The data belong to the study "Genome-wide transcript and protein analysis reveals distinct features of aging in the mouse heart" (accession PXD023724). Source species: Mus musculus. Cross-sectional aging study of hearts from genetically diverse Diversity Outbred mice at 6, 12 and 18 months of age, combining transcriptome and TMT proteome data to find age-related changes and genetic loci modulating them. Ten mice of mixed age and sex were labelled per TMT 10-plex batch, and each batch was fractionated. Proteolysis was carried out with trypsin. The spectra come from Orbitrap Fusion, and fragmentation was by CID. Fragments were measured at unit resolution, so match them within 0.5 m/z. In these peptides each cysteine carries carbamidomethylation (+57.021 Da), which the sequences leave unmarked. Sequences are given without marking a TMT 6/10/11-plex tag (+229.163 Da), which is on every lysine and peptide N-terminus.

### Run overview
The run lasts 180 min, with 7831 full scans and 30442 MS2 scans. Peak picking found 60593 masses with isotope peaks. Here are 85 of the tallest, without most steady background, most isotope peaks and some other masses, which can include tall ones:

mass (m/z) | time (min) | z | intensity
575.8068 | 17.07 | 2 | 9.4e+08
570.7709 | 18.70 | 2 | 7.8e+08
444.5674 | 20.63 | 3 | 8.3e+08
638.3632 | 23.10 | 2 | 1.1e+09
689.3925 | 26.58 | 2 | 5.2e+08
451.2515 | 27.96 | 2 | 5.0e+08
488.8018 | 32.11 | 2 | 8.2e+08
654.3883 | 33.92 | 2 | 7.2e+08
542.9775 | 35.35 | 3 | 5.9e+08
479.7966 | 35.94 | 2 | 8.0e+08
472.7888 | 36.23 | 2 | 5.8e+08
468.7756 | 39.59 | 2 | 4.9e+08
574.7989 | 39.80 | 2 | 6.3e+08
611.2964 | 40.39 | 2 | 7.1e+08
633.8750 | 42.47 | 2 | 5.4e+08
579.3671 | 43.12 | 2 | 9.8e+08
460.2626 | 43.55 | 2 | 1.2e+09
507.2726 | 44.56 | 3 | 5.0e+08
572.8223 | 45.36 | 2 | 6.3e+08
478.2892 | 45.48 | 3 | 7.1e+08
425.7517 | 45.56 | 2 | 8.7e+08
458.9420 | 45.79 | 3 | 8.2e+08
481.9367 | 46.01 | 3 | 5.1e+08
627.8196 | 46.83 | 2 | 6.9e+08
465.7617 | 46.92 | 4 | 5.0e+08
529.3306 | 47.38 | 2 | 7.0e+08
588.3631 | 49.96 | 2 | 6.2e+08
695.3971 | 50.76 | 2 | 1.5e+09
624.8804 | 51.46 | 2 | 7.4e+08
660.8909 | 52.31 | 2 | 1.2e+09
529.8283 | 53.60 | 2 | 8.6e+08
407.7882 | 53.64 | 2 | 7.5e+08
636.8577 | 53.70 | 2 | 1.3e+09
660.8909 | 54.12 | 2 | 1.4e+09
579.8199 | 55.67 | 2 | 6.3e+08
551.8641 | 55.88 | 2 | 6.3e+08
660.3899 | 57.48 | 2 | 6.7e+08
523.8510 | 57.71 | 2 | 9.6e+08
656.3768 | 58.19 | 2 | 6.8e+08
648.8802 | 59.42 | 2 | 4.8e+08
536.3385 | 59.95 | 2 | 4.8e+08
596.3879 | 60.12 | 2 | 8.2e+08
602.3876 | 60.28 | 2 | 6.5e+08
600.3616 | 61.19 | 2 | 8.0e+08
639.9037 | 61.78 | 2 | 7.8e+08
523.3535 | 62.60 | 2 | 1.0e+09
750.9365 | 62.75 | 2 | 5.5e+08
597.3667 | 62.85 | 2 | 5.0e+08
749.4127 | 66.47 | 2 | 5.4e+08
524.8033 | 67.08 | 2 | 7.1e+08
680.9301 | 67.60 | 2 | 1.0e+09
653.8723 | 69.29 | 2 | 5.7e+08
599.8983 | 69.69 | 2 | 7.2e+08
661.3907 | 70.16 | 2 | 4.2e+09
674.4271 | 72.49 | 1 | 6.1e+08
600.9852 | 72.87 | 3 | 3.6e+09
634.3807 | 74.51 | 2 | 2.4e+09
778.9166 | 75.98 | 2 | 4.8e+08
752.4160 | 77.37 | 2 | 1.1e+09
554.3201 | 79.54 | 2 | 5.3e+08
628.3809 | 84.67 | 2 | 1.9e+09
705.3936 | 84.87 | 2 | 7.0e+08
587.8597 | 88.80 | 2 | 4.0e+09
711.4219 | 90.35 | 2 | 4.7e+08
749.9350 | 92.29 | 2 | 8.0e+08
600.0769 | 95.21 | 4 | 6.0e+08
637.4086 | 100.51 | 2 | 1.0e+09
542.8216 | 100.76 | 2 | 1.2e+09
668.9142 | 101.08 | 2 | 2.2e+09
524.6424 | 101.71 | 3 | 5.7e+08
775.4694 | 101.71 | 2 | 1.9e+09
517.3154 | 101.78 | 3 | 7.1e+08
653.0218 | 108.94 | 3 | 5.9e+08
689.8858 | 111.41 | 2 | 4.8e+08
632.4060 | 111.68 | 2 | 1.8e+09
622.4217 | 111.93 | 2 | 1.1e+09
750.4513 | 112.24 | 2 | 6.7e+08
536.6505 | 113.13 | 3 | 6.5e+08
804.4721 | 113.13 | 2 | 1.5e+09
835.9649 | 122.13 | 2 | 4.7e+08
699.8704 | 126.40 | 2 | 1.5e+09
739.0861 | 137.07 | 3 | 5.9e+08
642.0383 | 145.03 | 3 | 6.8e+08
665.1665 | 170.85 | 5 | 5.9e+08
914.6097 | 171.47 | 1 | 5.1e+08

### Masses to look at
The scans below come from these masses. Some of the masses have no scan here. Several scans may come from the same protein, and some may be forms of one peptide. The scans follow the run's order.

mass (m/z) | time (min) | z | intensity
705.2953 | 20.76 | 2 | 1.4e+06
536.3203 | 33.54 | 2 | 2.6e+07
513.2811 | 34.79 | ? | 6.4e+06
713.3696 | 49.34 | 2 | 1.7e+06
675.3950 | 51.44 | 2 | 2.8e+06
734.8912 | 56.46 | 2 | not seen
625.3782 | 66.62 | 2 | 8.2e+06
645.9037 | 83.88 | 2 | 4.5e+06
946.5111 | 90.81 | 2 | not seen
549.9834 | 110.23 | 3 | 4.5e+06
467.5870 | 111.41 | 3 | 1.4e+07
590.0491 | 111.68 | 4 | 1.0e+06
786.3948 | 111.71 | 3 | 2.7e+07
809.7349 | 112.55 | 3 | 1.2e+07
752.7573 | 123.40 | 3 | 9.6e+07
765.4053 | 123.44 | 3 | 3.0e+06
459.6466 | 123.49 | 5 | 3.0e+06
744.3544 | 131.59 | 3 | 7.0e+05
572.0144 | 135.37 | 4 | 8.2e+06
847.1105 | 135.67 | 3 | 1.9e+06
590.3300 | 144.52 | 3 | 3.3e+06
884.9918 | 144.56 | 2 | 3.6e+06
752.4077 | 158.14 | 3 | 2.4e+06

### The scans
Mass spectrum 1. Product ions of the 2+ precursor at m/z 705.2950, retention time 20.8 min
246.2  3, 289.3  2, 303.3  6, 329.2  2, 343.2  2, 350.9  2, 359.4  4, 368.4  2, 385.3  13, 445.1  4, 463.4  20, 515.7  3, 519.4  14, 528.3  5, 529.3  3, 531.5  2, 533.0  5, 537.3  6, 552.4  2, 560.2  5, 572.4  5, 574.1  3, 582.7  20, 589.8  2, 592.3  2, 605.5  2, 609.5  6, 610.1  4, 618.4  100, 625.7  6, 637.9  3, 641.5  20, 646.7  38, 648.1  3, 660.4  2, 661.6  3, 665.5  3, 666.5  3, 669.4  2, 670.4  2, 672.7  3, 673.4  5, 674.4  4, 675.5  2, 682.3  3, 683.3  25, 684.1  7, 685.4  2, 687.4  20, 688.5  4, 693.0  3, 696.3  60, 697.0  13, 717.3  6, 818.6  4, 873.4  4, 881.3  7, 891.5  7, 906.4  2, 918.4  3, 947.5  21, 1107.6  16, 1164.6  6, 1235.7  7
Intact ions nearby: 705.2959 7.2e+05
Peak annotations: {"y(3) +AGV": 246.2, "y(4) +G": 303.3, "y(5) +C": 463.4, "y(6) +E": 592.3, "y(9) +PSD": 891.5, "b(1) +E": 359.4, "b(2) +C": 519.4, "b(5) +PSD": 818.6, "b(6) +E": 947.5, "b(7) +C": 1107.6, "b(8) +G": 1164.6, "b(9) +A": 1235.7, "y(9)-H2O": 873.4, "b(4)-H2O": 685.4, "parent-H2O^2": 696.3}
Interpretation: ECPSDECGAGV
Posterior probability: 0.99
Lower-ranked matches: nothing close

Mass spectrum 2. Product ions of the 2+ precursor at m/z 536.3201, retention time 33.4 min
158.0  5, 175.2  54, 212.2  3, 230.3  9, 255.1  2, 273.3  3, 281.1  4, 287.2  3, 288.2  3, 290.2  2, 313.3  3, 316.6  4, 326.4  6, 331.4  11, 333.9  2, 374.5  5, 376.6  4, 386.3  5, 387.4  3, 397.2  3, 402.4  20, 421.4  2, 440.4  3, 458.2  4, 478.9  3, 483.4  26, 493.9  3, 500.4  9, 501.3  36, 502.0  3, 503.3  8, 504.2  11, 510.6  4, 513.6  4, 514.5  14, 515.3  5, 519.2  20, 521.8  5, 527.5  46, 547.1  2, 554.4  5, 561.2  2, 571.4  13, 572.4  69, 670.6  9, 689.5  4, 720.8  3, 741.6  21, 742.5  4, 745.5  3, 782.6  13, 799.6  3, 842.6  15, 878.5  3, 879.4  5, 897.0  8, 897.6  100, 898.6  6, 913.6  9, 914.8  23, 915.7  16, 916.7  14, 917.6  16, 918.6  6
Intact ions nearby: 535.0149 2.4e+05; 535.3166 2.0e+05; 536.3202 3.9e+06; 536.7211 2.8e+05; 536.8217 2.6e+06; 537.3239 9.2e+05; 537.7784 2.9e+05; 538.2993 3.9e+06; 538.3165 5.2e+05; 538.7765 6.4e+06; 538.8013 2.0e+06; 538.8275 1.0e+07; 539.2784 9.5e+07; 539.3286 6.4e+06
Peak annotations: {"y(1) +R": 175.2, "y(2) +D": 290.2, "y(4) +PL": 500.4, "y(5) +A": 571.4, "y(6) +V": 670.6, "y(7) +A": 741.6, "b(1) +T": 331.4, "b(2) +A": 402.4, "b(3) +V": 501.3, "b(4) +A": 572.4, "b(6) +PL": 782.6, "b(7) +D": 897.6, "y(2)-NH3": 273.3, "y(3)-NH3": 386.3, "a(2)": 374.5, "b(3)-H2O or y(4)-NH3": 483.4, "parent-H2O^2": 527.5, "y(7) 13C": 742.5, "b(7) 13C": 898.6}
Interpretation: TAVAPLDR
Posterior probability: 0.99
Lower-ranked matches: nothing close

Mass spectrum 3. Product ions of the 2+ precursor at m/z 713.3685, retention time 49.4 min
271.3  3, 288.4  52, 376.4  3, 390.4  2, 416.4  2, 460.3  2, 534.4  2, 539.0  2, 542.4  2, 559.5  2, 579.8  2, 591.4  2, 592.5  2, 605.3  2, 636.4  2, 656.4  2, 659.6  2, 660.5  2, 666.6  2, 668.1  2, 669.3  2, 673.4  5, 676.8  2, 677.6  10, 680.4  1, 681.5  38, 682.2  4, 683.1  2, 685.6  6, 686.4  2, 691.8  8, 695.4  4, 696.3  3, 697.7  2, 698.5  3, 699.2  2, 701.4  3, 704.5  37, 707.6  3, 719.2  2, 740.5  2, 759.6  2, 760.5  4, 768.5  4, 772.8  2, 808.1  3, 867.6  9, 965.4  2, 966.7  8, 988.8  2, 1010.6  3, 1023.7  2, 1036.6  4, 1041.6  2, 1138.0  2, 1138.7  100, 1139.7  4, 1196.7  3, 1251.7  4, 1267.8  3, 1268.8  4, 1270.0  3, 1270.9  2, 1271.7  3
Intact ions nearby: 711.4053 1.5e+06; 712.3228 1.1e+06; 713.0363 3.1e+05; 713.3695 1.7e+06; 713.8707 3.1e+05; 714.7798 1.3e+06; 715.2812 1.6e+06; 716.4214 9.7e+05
Peak annotations: {"y(2) +LR": 288.4, "y(4) +GD": 460.3, "y(9)": 1036.6, "b(4)": 768.5, "b(5) +V": 867.6, "b(6) +V": 966.7, "b(7) +G": 1023.7, "b(8) +D": 1138.7, "b(9) +L": 1251.7, "parent-H2O^2": 704.5, "b(8) 13C": 1139.7}
Interpretation: CQSYVVGDLR
Posterior probability: 0.99
Lower-ranked matches: nothing close

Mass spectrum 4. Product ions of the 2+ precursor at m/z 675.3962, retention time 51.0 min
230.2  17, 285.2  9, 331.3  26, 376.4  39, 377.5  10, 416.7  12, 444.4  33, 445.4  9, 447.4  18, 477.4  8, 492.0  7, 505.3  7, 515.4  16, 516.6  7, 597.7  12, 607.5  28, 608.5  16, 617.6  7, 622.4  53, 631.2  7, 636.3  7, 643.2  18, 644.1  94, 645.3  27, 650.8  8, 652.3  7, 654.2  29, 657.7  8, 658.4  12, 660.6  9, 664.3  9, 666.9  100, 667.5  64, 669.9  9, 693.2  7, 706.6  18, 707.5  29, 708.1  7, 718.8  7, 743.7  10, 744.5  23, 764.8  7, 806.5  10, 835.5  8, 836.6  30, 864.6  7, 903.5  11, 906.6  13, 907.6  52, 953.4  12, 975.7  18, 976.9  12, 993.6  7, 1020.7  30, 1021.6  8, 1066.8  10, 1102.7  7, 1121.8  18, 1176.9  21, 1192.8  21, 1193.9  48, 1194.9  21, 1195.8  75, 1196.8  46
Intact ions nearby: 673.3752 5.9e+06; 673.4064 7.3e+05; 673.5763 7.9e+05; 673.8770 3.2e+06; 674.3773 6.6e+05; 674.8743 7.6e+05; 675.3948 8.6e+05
Peak annotations: {"y(1) +K": 376.4, "y(2) +A": 447.4, "y(3) +C": 607.5, "y(4) +V": 706.6, "y(5) +E": 835.5, "y(6) +A": 906.6, "b(1) +T": 331.3, "b(2) +L": 444.4, "b(3) +A": 515.4, "b(6) +EVC": 903.5, "parent-H2O^2": 666.9, "y(1) 13C": 377.5, "b(2) 13C": 445.4}
Interpretation: TLAEVCAK
Posterior probability: 0.99
Lower-ranked matches: nothing close

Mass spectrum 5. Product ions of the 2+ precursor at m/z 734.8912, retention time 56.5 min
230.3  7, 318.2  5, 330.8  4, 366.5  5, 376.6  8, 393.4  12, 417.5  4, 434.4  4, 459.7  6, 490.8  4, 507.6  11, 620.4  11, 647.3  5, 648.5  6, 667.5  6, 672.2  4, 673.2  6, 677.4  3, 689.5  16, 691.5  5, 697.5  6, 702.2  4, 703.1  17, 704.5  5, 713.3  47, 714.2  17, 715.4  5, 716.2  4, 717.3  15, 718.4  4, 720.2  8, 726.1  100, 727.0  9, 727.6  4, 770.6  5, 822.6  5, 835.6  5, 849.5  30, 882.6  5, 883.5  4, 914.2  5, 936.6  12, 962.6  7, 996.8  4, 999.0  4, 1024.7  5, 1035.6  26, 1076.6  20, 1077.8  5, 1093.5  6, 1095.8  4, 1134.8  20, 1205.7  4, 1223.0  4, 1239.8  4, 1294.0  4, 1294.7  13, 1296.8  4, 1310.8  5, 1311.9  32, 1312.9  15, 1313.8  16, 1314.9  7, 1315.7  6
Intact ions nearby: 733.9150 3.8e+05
Peak annotations: {"y(3) +VCR": 434.4, "y(7)": 849.5, "y(8) +L": 962.6, "y(9) +N": 1076.6, "b(1) +Y": 393.4, "b(3) +NL": 620.4, "b(5) +TN": 835.6, "b(6) +T": 936.6, "b(7) +V": 1035.6, "b(8) +V": 1134.8, "b(9) +C": 1294.7, "y(2)-NH3": 318.2, "b(4)-NH3": 704.5, "parent-H2O^2": 726.1, "y(9) 13C": 1077.8}
Interpretation: YNLTNTVVCR
Posterior probability: 0.99
Lower-ranked matches: nothing close

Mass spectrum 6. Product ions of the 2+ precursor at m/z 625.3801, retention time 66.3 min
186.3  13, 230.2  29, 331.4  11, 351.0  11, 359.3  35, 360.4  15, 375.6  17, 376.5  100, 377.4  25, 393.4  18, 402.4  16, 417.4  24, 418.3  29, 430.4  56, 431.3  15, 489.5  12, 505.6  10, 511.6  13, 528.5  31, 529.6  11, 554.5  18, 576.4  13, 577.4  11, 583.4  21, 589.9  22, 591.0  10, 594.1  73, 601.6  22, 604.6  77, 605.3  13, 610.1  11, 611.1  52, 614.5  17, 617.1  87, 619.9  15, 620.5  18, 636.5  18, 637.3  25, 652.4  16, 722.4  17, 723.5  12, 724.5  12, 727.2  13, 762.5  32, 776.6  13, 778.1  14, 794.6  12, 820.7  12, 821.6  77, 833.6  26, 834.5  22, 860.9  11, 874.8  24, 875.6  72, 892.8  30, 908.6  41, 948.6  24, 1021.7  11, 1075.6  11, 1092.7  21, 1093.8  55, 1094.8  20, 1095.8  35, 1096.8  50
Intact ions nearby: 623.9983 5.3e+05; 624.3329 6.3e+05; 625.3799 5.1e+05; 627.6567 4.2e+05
Peak annotations: {"y(1) +K": 376.5, "y(2) +I": 489.5, "y(3) +F": 636.5, "y(5) +PS": 820.7, "b(1) +E": 359.3, "b(2) +A": 430.4, "b(4) +PS": 614.5, "a(1)": 331.4, "a(2)": 402.4, "b(6) or y(6)-NH3": 874.8, "y(1) 13C": 377.4, "b(2) 13C": 431.3}
Interpretation: EAPSFIK
Posterior probability: 0.95
Lower-ranked matches: nothing close

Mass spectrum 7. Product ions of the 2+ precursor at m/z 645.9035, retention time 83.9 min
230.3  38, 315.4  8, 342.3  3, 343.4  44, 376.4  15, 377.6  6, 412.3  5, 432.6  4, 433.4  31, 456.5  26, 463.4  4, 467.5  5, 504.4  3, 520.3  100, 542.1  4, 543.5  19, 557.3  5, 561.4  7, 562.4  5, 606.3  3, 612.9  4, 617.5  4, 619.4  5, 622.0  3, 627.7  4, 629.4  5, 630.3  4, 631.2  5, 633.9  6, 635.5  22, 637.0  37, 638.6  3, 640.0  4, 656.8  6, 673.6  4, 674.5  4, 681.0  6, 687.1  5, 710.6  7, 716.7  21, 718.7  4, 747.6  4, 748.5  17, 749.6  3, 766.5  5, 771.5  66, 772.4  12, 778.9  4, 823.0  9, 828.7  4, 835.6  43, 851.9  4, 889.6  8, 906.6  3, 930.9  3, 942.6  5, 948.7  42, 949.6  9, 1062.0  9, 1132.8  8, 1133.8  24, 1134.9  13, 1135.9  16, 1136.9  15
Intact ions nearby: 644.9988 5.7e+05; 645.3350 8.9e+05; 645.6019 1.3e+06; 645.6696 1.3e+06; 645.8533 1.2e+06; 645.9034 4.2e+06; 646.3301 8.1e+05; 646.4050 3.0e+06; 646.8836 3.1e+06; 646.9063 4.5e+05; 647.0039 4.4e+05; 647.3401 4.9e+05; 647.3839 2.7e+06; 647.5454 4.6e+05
Peak annotations: {"y(1) +K": 376.4, "y(2) +S": 463.4, "y(3) +G": 520.3, "y(4) +D": 635.5, "y(5) +L": 748.5, "y(6) +S": 835.6, "y(7) +I": 948.7, "b(1) +I": 343.4, "b(2) +I": 456.5, "b(3) +S": 543.5, "b(5) +LD": 771.5, "b(6) +G": 828.7, "y(4)-H2O": 617.5, "b(4)-H2O": 638.6, "a(1)": 315.4, "parent-H2O^2": 637.0, "y(5) 13C": 749.6, "b(5) 13C": 772.4, "y(7) 13C": 949.6}
Interpretation: IISLDGSK
Posterior probability: 0.99
Lower-ranked matches: nothing close

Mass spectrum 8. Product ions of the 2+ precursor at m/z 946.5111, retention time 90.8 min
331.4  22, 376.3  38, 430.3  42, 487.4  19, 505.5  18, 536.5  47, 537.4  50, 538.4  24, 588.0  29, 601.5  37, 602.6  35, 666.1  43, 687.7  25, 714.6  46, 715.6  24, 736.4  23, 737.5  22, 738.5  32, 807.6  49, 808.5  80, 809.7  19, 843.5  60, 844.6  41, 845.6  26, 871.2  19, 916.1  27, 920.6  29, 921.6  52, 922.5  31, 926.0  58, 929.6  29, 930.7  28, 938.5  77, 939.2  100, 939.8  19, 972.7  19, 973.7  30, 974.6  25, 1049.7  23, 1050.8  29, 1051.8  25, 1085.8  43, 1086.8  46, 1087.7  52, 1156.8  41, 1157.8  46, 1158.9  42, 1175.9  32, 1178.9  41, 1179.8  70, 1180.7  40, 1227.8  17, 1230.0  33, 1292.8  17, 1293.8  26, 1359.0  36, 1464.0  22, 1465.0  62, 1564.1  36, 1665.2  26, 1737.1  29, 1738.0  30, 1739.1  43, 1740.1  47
Peak annotations: {"y(1) +K": 376.3, "y(2) +C": 536.5, "y(4) +AE": 736.4, "y(5) +A": 807.6, "y(6) +L": 920.6, "y(7) +E": 1049.7, "y(8) +E": 1178.9, "b(1) +T": 331.4, "b(2) +V": 430.3, "b(3) +G": 487.4, "b(4) +N": 601.5, "b(5) +I": 714.6, "b(6) +E": 843.5, "b(7) +E": 972.7, "b(8) +L": 1085.8, "b(9) +A": 1156.8, "b(10) +A": 1227.8, "b(5) 13C": 715.6, "b(6) 13C": 844.6}
Interpretation: TVGNIEELAAECK
Posterior probability: 0.99
Lower-ranked matches: nothing close

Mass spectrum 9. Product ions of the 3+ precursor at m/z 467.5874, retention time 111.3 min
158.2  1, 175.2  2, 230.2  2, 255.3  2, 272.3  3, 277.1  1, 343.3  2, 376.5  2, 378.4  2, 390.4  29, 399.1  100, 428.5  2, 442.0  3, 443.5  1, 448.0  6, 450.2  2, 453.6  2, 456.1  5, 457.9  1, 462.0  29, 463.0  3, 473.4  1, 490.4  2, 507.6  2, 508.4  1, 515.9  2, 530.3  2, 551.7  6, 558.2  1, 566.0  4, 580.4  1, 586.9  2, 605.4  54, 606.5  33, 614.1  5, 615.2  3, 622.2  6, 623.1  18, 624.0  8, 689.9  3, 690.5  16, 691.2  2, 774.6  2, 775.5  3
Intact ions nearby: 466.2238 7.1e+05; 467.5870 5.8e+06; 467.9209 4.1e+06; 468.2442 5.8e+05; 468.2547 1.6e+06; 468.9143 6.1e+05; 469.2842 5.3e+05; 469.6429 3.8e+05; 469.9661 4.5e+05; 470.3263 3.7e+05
Peak annotations: {"y(1) +R": 175.2, "y(2) +P": 272.3, "y(7)": 774.6, "b(1) +L": 343.3, "b(7)^2": 515.9, "b(9)^2 +VP": 614.1, "parent-H2O^3": 462.0}
Interpretation: LFDQAFGVPR with a sodium ion in place of a proton (+21.982 Da) (unlocalised)
Posterior probability: 0.40
Lower-ranked matches: nothing close

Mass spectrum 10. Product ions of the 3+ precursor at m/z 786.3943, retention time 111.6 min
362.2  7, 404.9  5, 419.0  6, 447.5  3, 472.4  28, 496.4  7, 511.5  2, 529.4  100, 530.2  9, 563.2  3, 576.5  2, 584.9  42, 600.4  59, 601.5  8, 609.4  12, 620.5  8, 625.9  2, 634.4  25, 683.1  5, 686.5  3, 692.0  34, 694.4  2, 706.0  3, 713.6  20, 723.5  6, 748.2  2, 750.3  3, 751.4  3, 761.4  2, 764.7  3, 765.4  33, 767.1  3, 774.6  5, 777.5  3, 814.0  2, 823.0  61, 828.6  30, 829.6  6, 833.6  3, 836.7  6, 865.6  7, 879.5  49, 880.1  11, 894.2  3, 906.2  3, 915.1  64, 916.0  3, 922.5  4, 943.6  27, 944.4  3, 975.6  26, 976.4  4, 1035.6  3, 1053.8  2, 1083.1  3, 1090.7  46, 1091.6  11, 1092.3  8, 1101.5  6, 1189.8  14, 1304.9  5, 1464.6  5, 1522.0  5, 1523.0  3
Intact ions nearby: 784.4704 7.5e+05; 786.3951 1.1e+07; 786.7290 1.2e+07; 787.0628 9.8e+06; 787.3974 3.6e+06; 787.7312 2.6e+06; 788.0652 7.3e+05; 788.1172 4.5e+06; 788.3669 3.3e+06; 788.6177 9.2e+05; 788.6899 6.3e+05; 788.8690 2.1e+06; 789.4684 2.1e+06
Peak annotations: {"y(4)": 472.4, "y(5) +G": 529.4, "y(6) +A": 600.4, "y(7) +I": 713.6, "y(8) +D": 828.6, "y(9) +F": 975.6, "y(10) +D": 1090.7, "y(11) +V": 1189.8, "y(14)^2 +GCD": 761.4, "b(2) +EH": 496.4, "b(3) +I": 609.4, "b(4) +N": 723.5, "b(4)^2": 362.2, "b(5) +L": 836.7, "b(5)^2": 419.0, "b(6)^2 +G": 447.5, "b(7) +C": 1053.8, "b(8)^2 +D": 584.9, "b(9)^2 +V": 634.4, "b(10)^2 +D": 692.0, "b(11)^2 +F": 765.4, "b(12)^2 +D": 823.0, "b(13)^2 +I": 879.5, "b(14)^2 +A": 915.1, "b(15)^2 +G": 943.6, "b(18)^2 +PSI": 1092.3, "y(5)-H2O": 511.5, "b(12)-H2O^2": 814.0, "b(18)-H2O^2": 1083.1, "a(6)": 865.6, "y(5) 13C": 530.2, "y(6) 13C": 601.5, "y(8) 13C": 829.6, "y(10) 13C": 1091.6}
Interpretation: EHINLGCDVDFDIAGPSIR
Posterior probability: 0.99
Lower-ranked matches: nothing close

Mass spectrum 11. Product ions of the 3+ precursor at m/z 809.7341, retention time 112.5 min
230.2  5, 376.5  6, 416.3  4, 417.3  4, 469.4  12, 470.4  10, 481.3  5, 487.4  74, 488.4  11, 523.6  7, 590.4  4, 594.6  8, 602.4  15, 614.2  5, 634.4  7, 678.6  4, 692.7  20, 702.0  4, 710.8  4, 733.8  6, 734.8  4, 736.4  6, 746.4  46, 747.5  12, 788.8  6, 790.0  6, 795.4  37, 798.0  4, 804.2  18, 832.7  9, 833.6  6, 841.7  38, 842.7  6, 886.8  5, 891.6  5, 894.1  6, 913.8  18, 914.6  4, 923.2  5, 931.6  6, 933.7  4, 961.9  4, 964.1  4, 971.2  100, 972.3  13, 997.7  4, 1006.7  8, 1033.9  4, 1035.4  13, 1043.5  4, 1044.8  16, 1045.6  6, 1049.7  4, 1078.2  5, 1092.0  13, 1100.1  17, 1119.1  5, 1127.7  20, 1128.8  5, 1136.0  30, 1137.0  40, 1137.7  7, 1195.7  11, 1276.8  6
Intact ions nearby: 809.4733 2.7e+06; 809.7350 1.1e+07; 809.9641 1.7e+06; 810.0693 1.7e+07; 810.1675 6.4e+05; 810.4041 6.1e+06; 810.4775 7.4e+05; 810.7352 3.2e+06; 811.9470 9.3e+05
Peak annotations: {"y(4)": 487.4, "y(5) +D": 602.4, "y(8) +TVE": 931.6, "y(9) +I": 1044.8, "y(10) +E(+21.98)": 1195.7, "y(15)^2": 841.7, "y(18)^2 +NTD": 1006.7, "b(1) +W": 416.3, "b(4) +NTD": 746.4, "b(10)^2": 692.7, "b(14)^2": 913.8, "b(15)^2 +D": 971.2, "b(16)^2 +Q": 1035.4, "b(17)^2 +L": 1092.0, "y(4)-H2O": 469.4, "y(15)-H2O^2": 832.7, "y(4) 13C": 488.4, "b(4) 13C": 747.5, "y(9) 13C": 1045.6}
Interpretation: WNTDNTLGTEITVEDQLAR with a sodium ion in place of a proton (+21.982 Da) (unlocalised)
Posterior probability: 0.40
Lower-ranked matches: nothing close

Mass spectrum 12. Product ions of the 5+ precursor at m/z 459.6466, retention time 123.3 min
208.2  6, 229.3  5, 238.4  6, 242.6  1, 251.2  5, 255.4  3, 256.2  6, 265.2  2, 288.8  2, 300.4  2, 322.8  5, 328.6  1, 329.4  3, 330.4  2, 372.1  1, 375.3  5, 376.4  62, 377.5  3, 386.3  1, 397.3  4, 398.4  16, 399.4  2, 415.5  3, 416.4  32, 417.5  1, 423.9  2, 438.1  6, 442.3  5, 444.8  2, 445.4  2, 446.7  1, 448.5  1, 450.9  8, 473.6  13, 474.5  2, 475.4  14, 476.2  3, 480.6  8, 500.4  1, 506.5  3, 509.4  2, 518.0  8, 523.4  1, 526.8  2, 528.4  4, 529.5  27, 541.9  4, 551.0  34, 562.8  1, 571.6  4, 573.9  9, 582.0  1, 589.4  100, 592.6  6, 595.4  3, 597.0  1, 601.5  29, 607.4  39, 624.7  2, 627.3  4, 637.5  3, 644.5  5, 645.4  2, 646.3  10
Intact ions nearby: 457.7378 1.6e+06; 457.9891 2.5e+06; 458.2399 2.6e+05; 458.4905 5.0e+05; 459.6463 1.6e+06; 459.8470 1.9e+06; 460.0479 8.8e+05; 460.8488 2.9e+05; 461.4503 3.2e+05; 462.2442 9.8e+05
Peak annotations: {"y(1) +K": 376.4, "y(2) +V": 475.4, "y(11)^3": 518.0, "y(12)^3 +V": 551.0, "y(13)^3 +D": 589.4, "b(1) +V": 329.4, "b(2) +S": 416.4, "b(3) +L": 529.5, "b(4) +D": 644.5, "b(2)-H2O": 398.4, "y(1) 13C": 377.5, "b(2)-H2O 13C": 399.4, "b(2) 13C": 417.5, "b(4) 13C": 645.4}
Interpretation: VSLDVNHFAPEELTVK + a calcium ion in place of two protons (+37.947 Da) (site open)
Posterior probability: 0.90
Lower-ranked matches: nothing close

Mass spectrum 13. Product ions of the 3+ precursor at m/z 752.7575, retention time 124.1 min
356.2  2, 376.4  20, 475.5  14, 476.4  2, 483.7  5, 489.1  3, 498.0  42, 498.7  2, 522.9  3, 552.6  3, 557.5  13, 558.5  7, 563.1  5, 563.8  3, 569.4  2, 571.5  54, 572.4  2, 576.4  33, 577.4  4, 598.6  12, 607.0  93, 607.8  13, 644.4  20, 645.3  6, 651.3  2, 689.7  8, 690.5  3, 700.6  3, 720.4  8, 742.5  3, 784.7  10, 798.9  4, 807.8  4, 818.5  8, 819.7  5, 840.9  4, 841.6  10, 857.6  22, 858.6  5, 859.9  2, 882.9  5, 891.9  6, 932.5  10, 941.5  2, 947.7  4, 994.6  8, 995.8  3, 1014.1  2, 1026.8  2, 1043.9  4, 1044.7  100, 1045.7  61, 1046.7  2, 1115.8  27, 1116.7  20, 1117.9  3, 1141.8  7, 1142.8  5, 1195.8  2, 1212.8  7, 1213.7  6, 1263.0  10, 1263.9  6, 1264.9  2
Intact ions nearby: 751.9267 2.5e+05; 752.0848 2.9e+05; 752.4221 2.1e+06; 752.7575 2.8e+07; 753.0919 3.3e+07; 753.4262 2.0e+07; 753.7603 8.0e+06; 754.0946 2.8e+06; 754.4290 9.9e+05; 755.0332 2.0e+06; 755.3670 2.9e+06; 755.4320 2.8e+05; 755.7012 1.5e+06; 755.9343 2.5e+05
Compared with scan 12, this peptide measures about 37.95 Da lighter. Recurring here: scan 12's b(4), y(1) and y(2).
Peak annotations: {"y(1) +K": 376.4, "y(2) +V": 475.5, "y(3) +T": 576.4, "y(4) +L": 689.7, "y(5) +E": 818.5, "y(6) +E": 947.7, "y(7) +P": 1044.7, "y(8) +A": 1115.8, "y(9) +F": 1263.0, "y(10)^2 +H": 700.6, "b(4)": 644.4, "b(6) +VN": 857.6, "b(7) +H": 994.6, "b(7)^2": 498.0, "b(8) +F": 1141.8, "b(8)^2": 571.5, "b(9) +A": 1212.8, "b(9)^2": 607.0, "b(12)^2 +PEE": 784.7, "b(14)^2 +LT": 891.9, "y(2) 13C": 476.4, "y(3) 13C": 577.4, "b(4) 13C": 645.3, "y(4) 13C": 690.5, "y(5) 13C": 819.7, "b(6) 13C": 858.6, "y(7) 13C": 1045.7, "y(8) 13C": 1116.7, "b(8) 13C": 1142.8, "b(9) 13C": 1213.7, "y(9) 13C": 1263.9}
Interpretation: VSLDVNHFAPEELTVK
Posterior probability: 0.99
Lower-ranked matches: nothing close

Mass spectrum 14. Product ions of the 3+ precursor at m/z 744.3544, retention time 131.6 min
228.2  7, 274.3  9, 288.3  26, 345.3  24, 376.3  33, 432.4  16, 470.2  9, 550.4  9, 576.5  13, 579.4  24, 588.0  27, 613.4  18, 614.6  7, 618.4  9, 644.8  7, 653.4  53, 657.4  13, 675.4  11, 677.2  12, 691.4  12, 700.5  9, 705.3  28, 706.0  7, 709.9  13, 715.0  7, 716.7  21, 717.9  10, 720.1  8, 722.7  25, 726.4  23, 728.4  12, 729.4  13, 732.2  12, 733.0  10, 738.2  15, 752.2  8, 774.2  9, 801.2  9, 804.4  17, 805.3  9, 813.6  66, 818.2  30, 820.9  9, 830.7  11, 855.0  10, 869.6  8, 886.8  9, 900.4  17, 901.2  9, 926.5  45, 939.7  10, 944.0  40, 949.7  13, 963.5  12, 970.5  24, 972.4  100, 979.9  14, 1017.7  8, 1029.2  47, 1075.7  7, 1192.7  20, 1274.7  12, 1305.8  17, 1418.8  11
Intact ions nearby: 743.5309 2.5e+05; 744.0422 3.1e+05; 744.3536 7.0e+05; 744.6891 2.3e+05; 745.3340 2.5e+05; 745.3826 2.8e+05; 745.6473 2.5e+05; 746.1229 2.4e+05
Peak annotations: {"y(2) +VR": 274.3, "y(3) +A": 345.3, "y(4) +S": 432.4, "y(5) +F": 579.4, "y(6) +M(+15.99)": 726.4, "y(7) +S": 813.6, "y(8) +L": 926.5, "b(3) +CDL": 618.4, "b(4) +S": 705.3, "b(8)": 1192.7, "b(9) +I": 1305.8, "b(9)^2": 653.4, "b(10) +L": 1418.8, "b(10)^2": 709.9, "b(13)^2 +SM(+15.99)F": 900.4, "b(14)^2 +S": 944.0, "b(15)^2 +A": 979.9, "b(16)^2 +V": 1029.2, "b(8)-H2O^2": 588.0, "b(12)-H2O^2": 818.2, "b(15)-H2O^2": 970.5}
Interpretation: CDLSNEEDILSM(+15.99)FSAVR
Posterior probability: 0.99
Lower-ranked matches: nothing close

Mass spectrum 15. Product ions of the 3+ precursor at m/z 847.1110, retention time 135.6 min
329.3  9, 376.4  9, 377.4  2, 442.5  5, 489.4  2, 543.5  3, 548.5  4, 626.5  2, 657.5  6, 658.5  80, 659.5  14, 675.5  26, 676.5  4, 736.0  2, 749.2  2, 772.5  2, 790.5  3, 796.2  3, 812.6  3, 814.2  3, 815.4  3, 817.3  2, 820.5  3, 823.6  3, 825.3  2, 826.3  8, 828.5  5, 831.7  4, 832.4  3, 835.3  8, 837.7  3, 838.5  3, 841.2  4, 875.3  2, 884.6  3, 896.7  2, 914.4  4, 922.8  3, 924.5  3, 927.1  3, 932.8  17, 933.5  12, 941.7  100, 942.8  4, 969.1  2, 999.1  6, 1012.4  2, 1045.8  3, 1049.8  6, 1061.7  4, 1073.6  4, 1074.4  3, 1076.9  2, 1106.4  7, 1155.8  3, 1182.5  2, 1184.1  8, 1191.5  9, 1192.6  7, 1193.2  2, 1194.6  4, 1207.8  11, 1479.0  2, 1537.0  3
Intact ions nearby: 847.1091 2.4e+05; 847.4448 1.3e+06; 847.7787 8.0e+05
Peak annotations: {"y(1) +K": 376.4, "y(2) +L": 489.4, "y(3) +W": 675.5, "y(4) +D(+21.98)": 812.6, "y(11)^2": 828.5, "y(13)^2 +PE": 941.7, "y(14)^2 +D": 999.1, "y(15)^2 +T": 1049.8, "b(1) +V": 329.3, "b(2) +I": 442.5, "b(3) +T": 543.5, "b(4) +D": 658.5, "b(6) +PE": 884.6, "y(3)-H2O": 657.5, "b(16)-H2O^2": 1073.6, "b(14)^2 or y(13)-H2O^2": 932.8, "y(1) 13C": 377.4, "b(4) 13C": 659.5, "y(3) 13C": 676.5}
Interpretation: VITDPEQLQTCNVDWLK with a sodium ion in place of a proton (+21.982 Da); the site is not settled
Posterior probability: 0.90
Lower-ranked matches: nothing close

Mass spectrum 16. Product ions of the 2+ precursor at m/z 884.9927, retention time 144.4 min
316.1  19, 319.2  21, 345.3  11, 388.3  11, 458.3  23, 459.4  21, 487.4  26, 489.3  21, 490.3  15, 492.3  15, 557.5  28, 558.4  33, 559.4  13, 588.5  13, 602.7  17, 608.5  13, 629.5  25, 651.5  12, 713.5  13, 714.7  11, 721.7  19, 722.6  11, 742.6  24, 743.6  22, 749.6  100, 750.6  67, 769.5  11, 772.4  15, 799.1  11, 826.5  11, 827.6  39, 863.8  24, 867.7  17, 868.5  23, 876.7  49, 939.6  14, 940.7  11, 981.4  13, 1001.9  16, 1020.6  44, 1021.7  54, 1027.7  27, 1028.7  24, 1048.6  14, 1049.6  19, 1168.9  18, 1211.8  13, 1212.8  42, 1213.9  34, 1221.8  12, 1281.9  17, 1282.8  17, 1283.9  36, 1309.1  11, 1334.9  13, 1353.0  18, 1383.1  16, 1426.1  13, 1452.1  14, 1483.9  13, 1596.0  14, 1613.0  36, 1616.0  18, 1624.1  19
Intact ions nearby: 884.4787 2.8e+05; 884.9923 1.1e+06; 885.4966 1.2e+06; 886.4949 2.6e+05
Peak annotations: {"y(6)": 749.6, "y(8) +YD": 1027.7, "y(10) +AI": 1211.8, "y(11) +A": 1282.8, "b(2) +GT": 388.3, "b(3) +V": 487.4, "b(4) +A": 558.4, "b(5) +A": 629.5, "b(6) +I": 742.6, "b(8) +YD": 1020.6, "b(4) 13C": 559.4}
Interpretation: GTVAAIYDVTLNFR
Posterior probability: 0.90
Lower-ranked matches: nothing close

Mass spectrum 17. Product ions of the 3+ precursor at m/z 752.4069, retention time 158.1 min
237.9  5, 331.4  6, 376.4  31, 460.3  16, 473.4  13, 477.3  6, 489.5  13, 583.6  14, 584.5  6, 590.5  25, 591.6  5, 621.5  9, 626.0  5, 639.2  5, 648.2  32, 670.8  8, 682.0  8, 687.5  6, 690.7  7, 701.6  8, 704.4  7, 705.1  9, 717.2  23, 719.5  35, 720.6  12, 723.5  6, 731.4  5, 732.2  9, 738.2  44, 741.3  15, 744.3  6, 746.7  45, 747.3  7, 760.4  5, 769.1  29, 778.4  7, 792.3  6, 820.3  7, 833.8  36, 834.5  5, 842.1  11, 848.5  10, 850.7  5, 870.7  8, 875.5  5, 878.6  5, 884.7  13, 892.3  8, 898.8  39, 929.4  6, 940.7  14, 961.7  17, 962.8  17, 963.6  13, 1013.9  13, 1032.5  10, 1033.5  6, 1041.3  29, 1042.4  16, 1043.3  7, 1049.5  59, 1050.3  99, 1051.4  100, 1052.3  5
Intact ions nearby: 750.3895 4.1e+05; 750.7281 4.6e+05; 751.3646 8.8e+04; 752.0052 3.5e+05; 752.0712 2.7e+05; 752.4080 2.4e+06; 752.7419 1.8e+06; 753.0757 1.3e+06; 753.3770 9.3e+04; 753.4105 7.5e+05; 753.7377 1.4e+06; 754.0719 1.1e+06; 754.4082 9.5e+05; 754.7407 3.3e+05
Peak annotations: {"y(1) +K": 376.4, "y(2) +L": 489.5, "y(3) +T": 590.5, "y(4) +E": 719.5, "y(5) +E": 848.5, "y(6) +L": 961.7, "y(12)^2": 842.1, "y(13)^2 +L": 898.8, "b(1) +T": 331.4, "b(2) +E": 460.3, "b(4) +LN": 687.5, "b(9)^2": 648.2, "b(10)^2 +L": 704.4, "b(11)^2 +E": 769.1, "b(12)^2 +E": 833.8, "b(14)^2 +TL": 940.7, "y(4)-H2O": 701.6, "parent-H2O^3": 746.7, "y(3) 13C": 591.6, "y(4) 13C": 720.6}
Interpretation: TELNQTVQELEETLK with a sodium ion in place of a proton (+21.982 Da); the site is not settled
Posterior probability: 0.90
Lower-ranked matches: nothing close

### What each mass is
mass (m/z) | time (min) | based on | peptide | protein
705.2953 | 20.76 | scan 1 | ECPSDECGAGV | Rps27a
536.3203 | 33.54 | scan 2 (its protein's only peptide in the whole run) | TAVAPLDR | Slc25a42 (rests on one peptide)
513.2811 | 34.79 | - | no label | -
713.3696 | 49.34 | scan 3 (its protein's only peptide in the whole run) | CQSYVVGDLR | Lrrc10 (rests on one peptide)
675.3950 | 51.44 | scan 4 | TLAEVCAK | Dsc2
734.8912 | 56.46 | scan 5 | YNLTNTVVCR | Osbpl11
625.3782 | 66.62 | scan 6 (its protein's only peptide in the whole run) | EAPSFIK | Limch1 (rests on one peptide)
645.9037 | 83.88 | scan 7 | IISLDGSK | Homer1
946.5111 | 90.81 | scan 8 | TVGNIEELAAECK | Dhrs11
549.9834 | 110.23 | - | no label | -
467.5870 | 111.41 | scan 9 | LFDQAFGVPR with a sodium ion in place of a proton (+21.982 Da) (unlocalised) (only a guess) | Hspb1, if the peptide is right
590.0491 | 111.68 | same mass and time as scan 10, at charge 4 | EHINLGCDVDFDIAGPSIR | Vdac1
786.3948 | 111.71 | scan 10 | EHINLGCDVDFDIAGPSIR | Vdac1
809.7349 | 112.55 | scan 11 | WNTDNTLGTEITVEDQLAR, carrying a sodium ion in place of a proton (+21.982 Da) at an undetermined site (only a guess) | Vdac1, if the peptide is right
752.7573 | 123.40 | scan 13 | VSLDVNHFAPEELTVK | Hspb1
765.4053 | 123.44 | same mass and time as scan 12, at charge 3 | VSLDVNHFAPEELTVK, carrying a calcium ion in place of two protons (+37.947 Da) at an undetermined site | Hspb1
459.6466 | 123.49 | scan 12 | VSLDVNHFAPEELTVK plus a calcium ion in place of two protons (+37.947 Da), site not determined | Hspb1
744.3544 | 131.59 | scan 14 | CDLSNEEDILSM(+15.99)FSAVR | Dhrs11
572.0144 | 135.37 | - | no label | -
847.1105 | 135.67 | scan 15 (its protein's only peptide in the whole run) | VITDPEQLQTCNVDWLK with a sodium ion in place of a proton (+21.982 Da) (unlocalised) | D2hgdh (rests on one peptide)
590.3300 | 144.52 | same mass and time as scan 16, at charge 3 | GTVAAIYDVTLNFR | Agpat3
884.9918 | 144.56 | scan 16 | GTVAAIYDVTLNFR | Agpat3
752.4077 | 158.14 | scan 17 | TELNQTVQELEETLK plus a sodium ion in place of a proton (+21.982 Da), site not determined | Homer1

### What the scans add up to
- Scans 7 and 17: 2 peptides of Homer protein homolog 1 (Homer1, Q9Z2Y3). These scans cover residues 47-54 and 259-273 of its 366 residues.
- Scans 8 and 14: 2 peptides of Dehydrogenase/reductase SDR family member 11 (Dhrs11, Q3U0B3). These scans cover residues 44-56 and 69-85 of its 260 residues.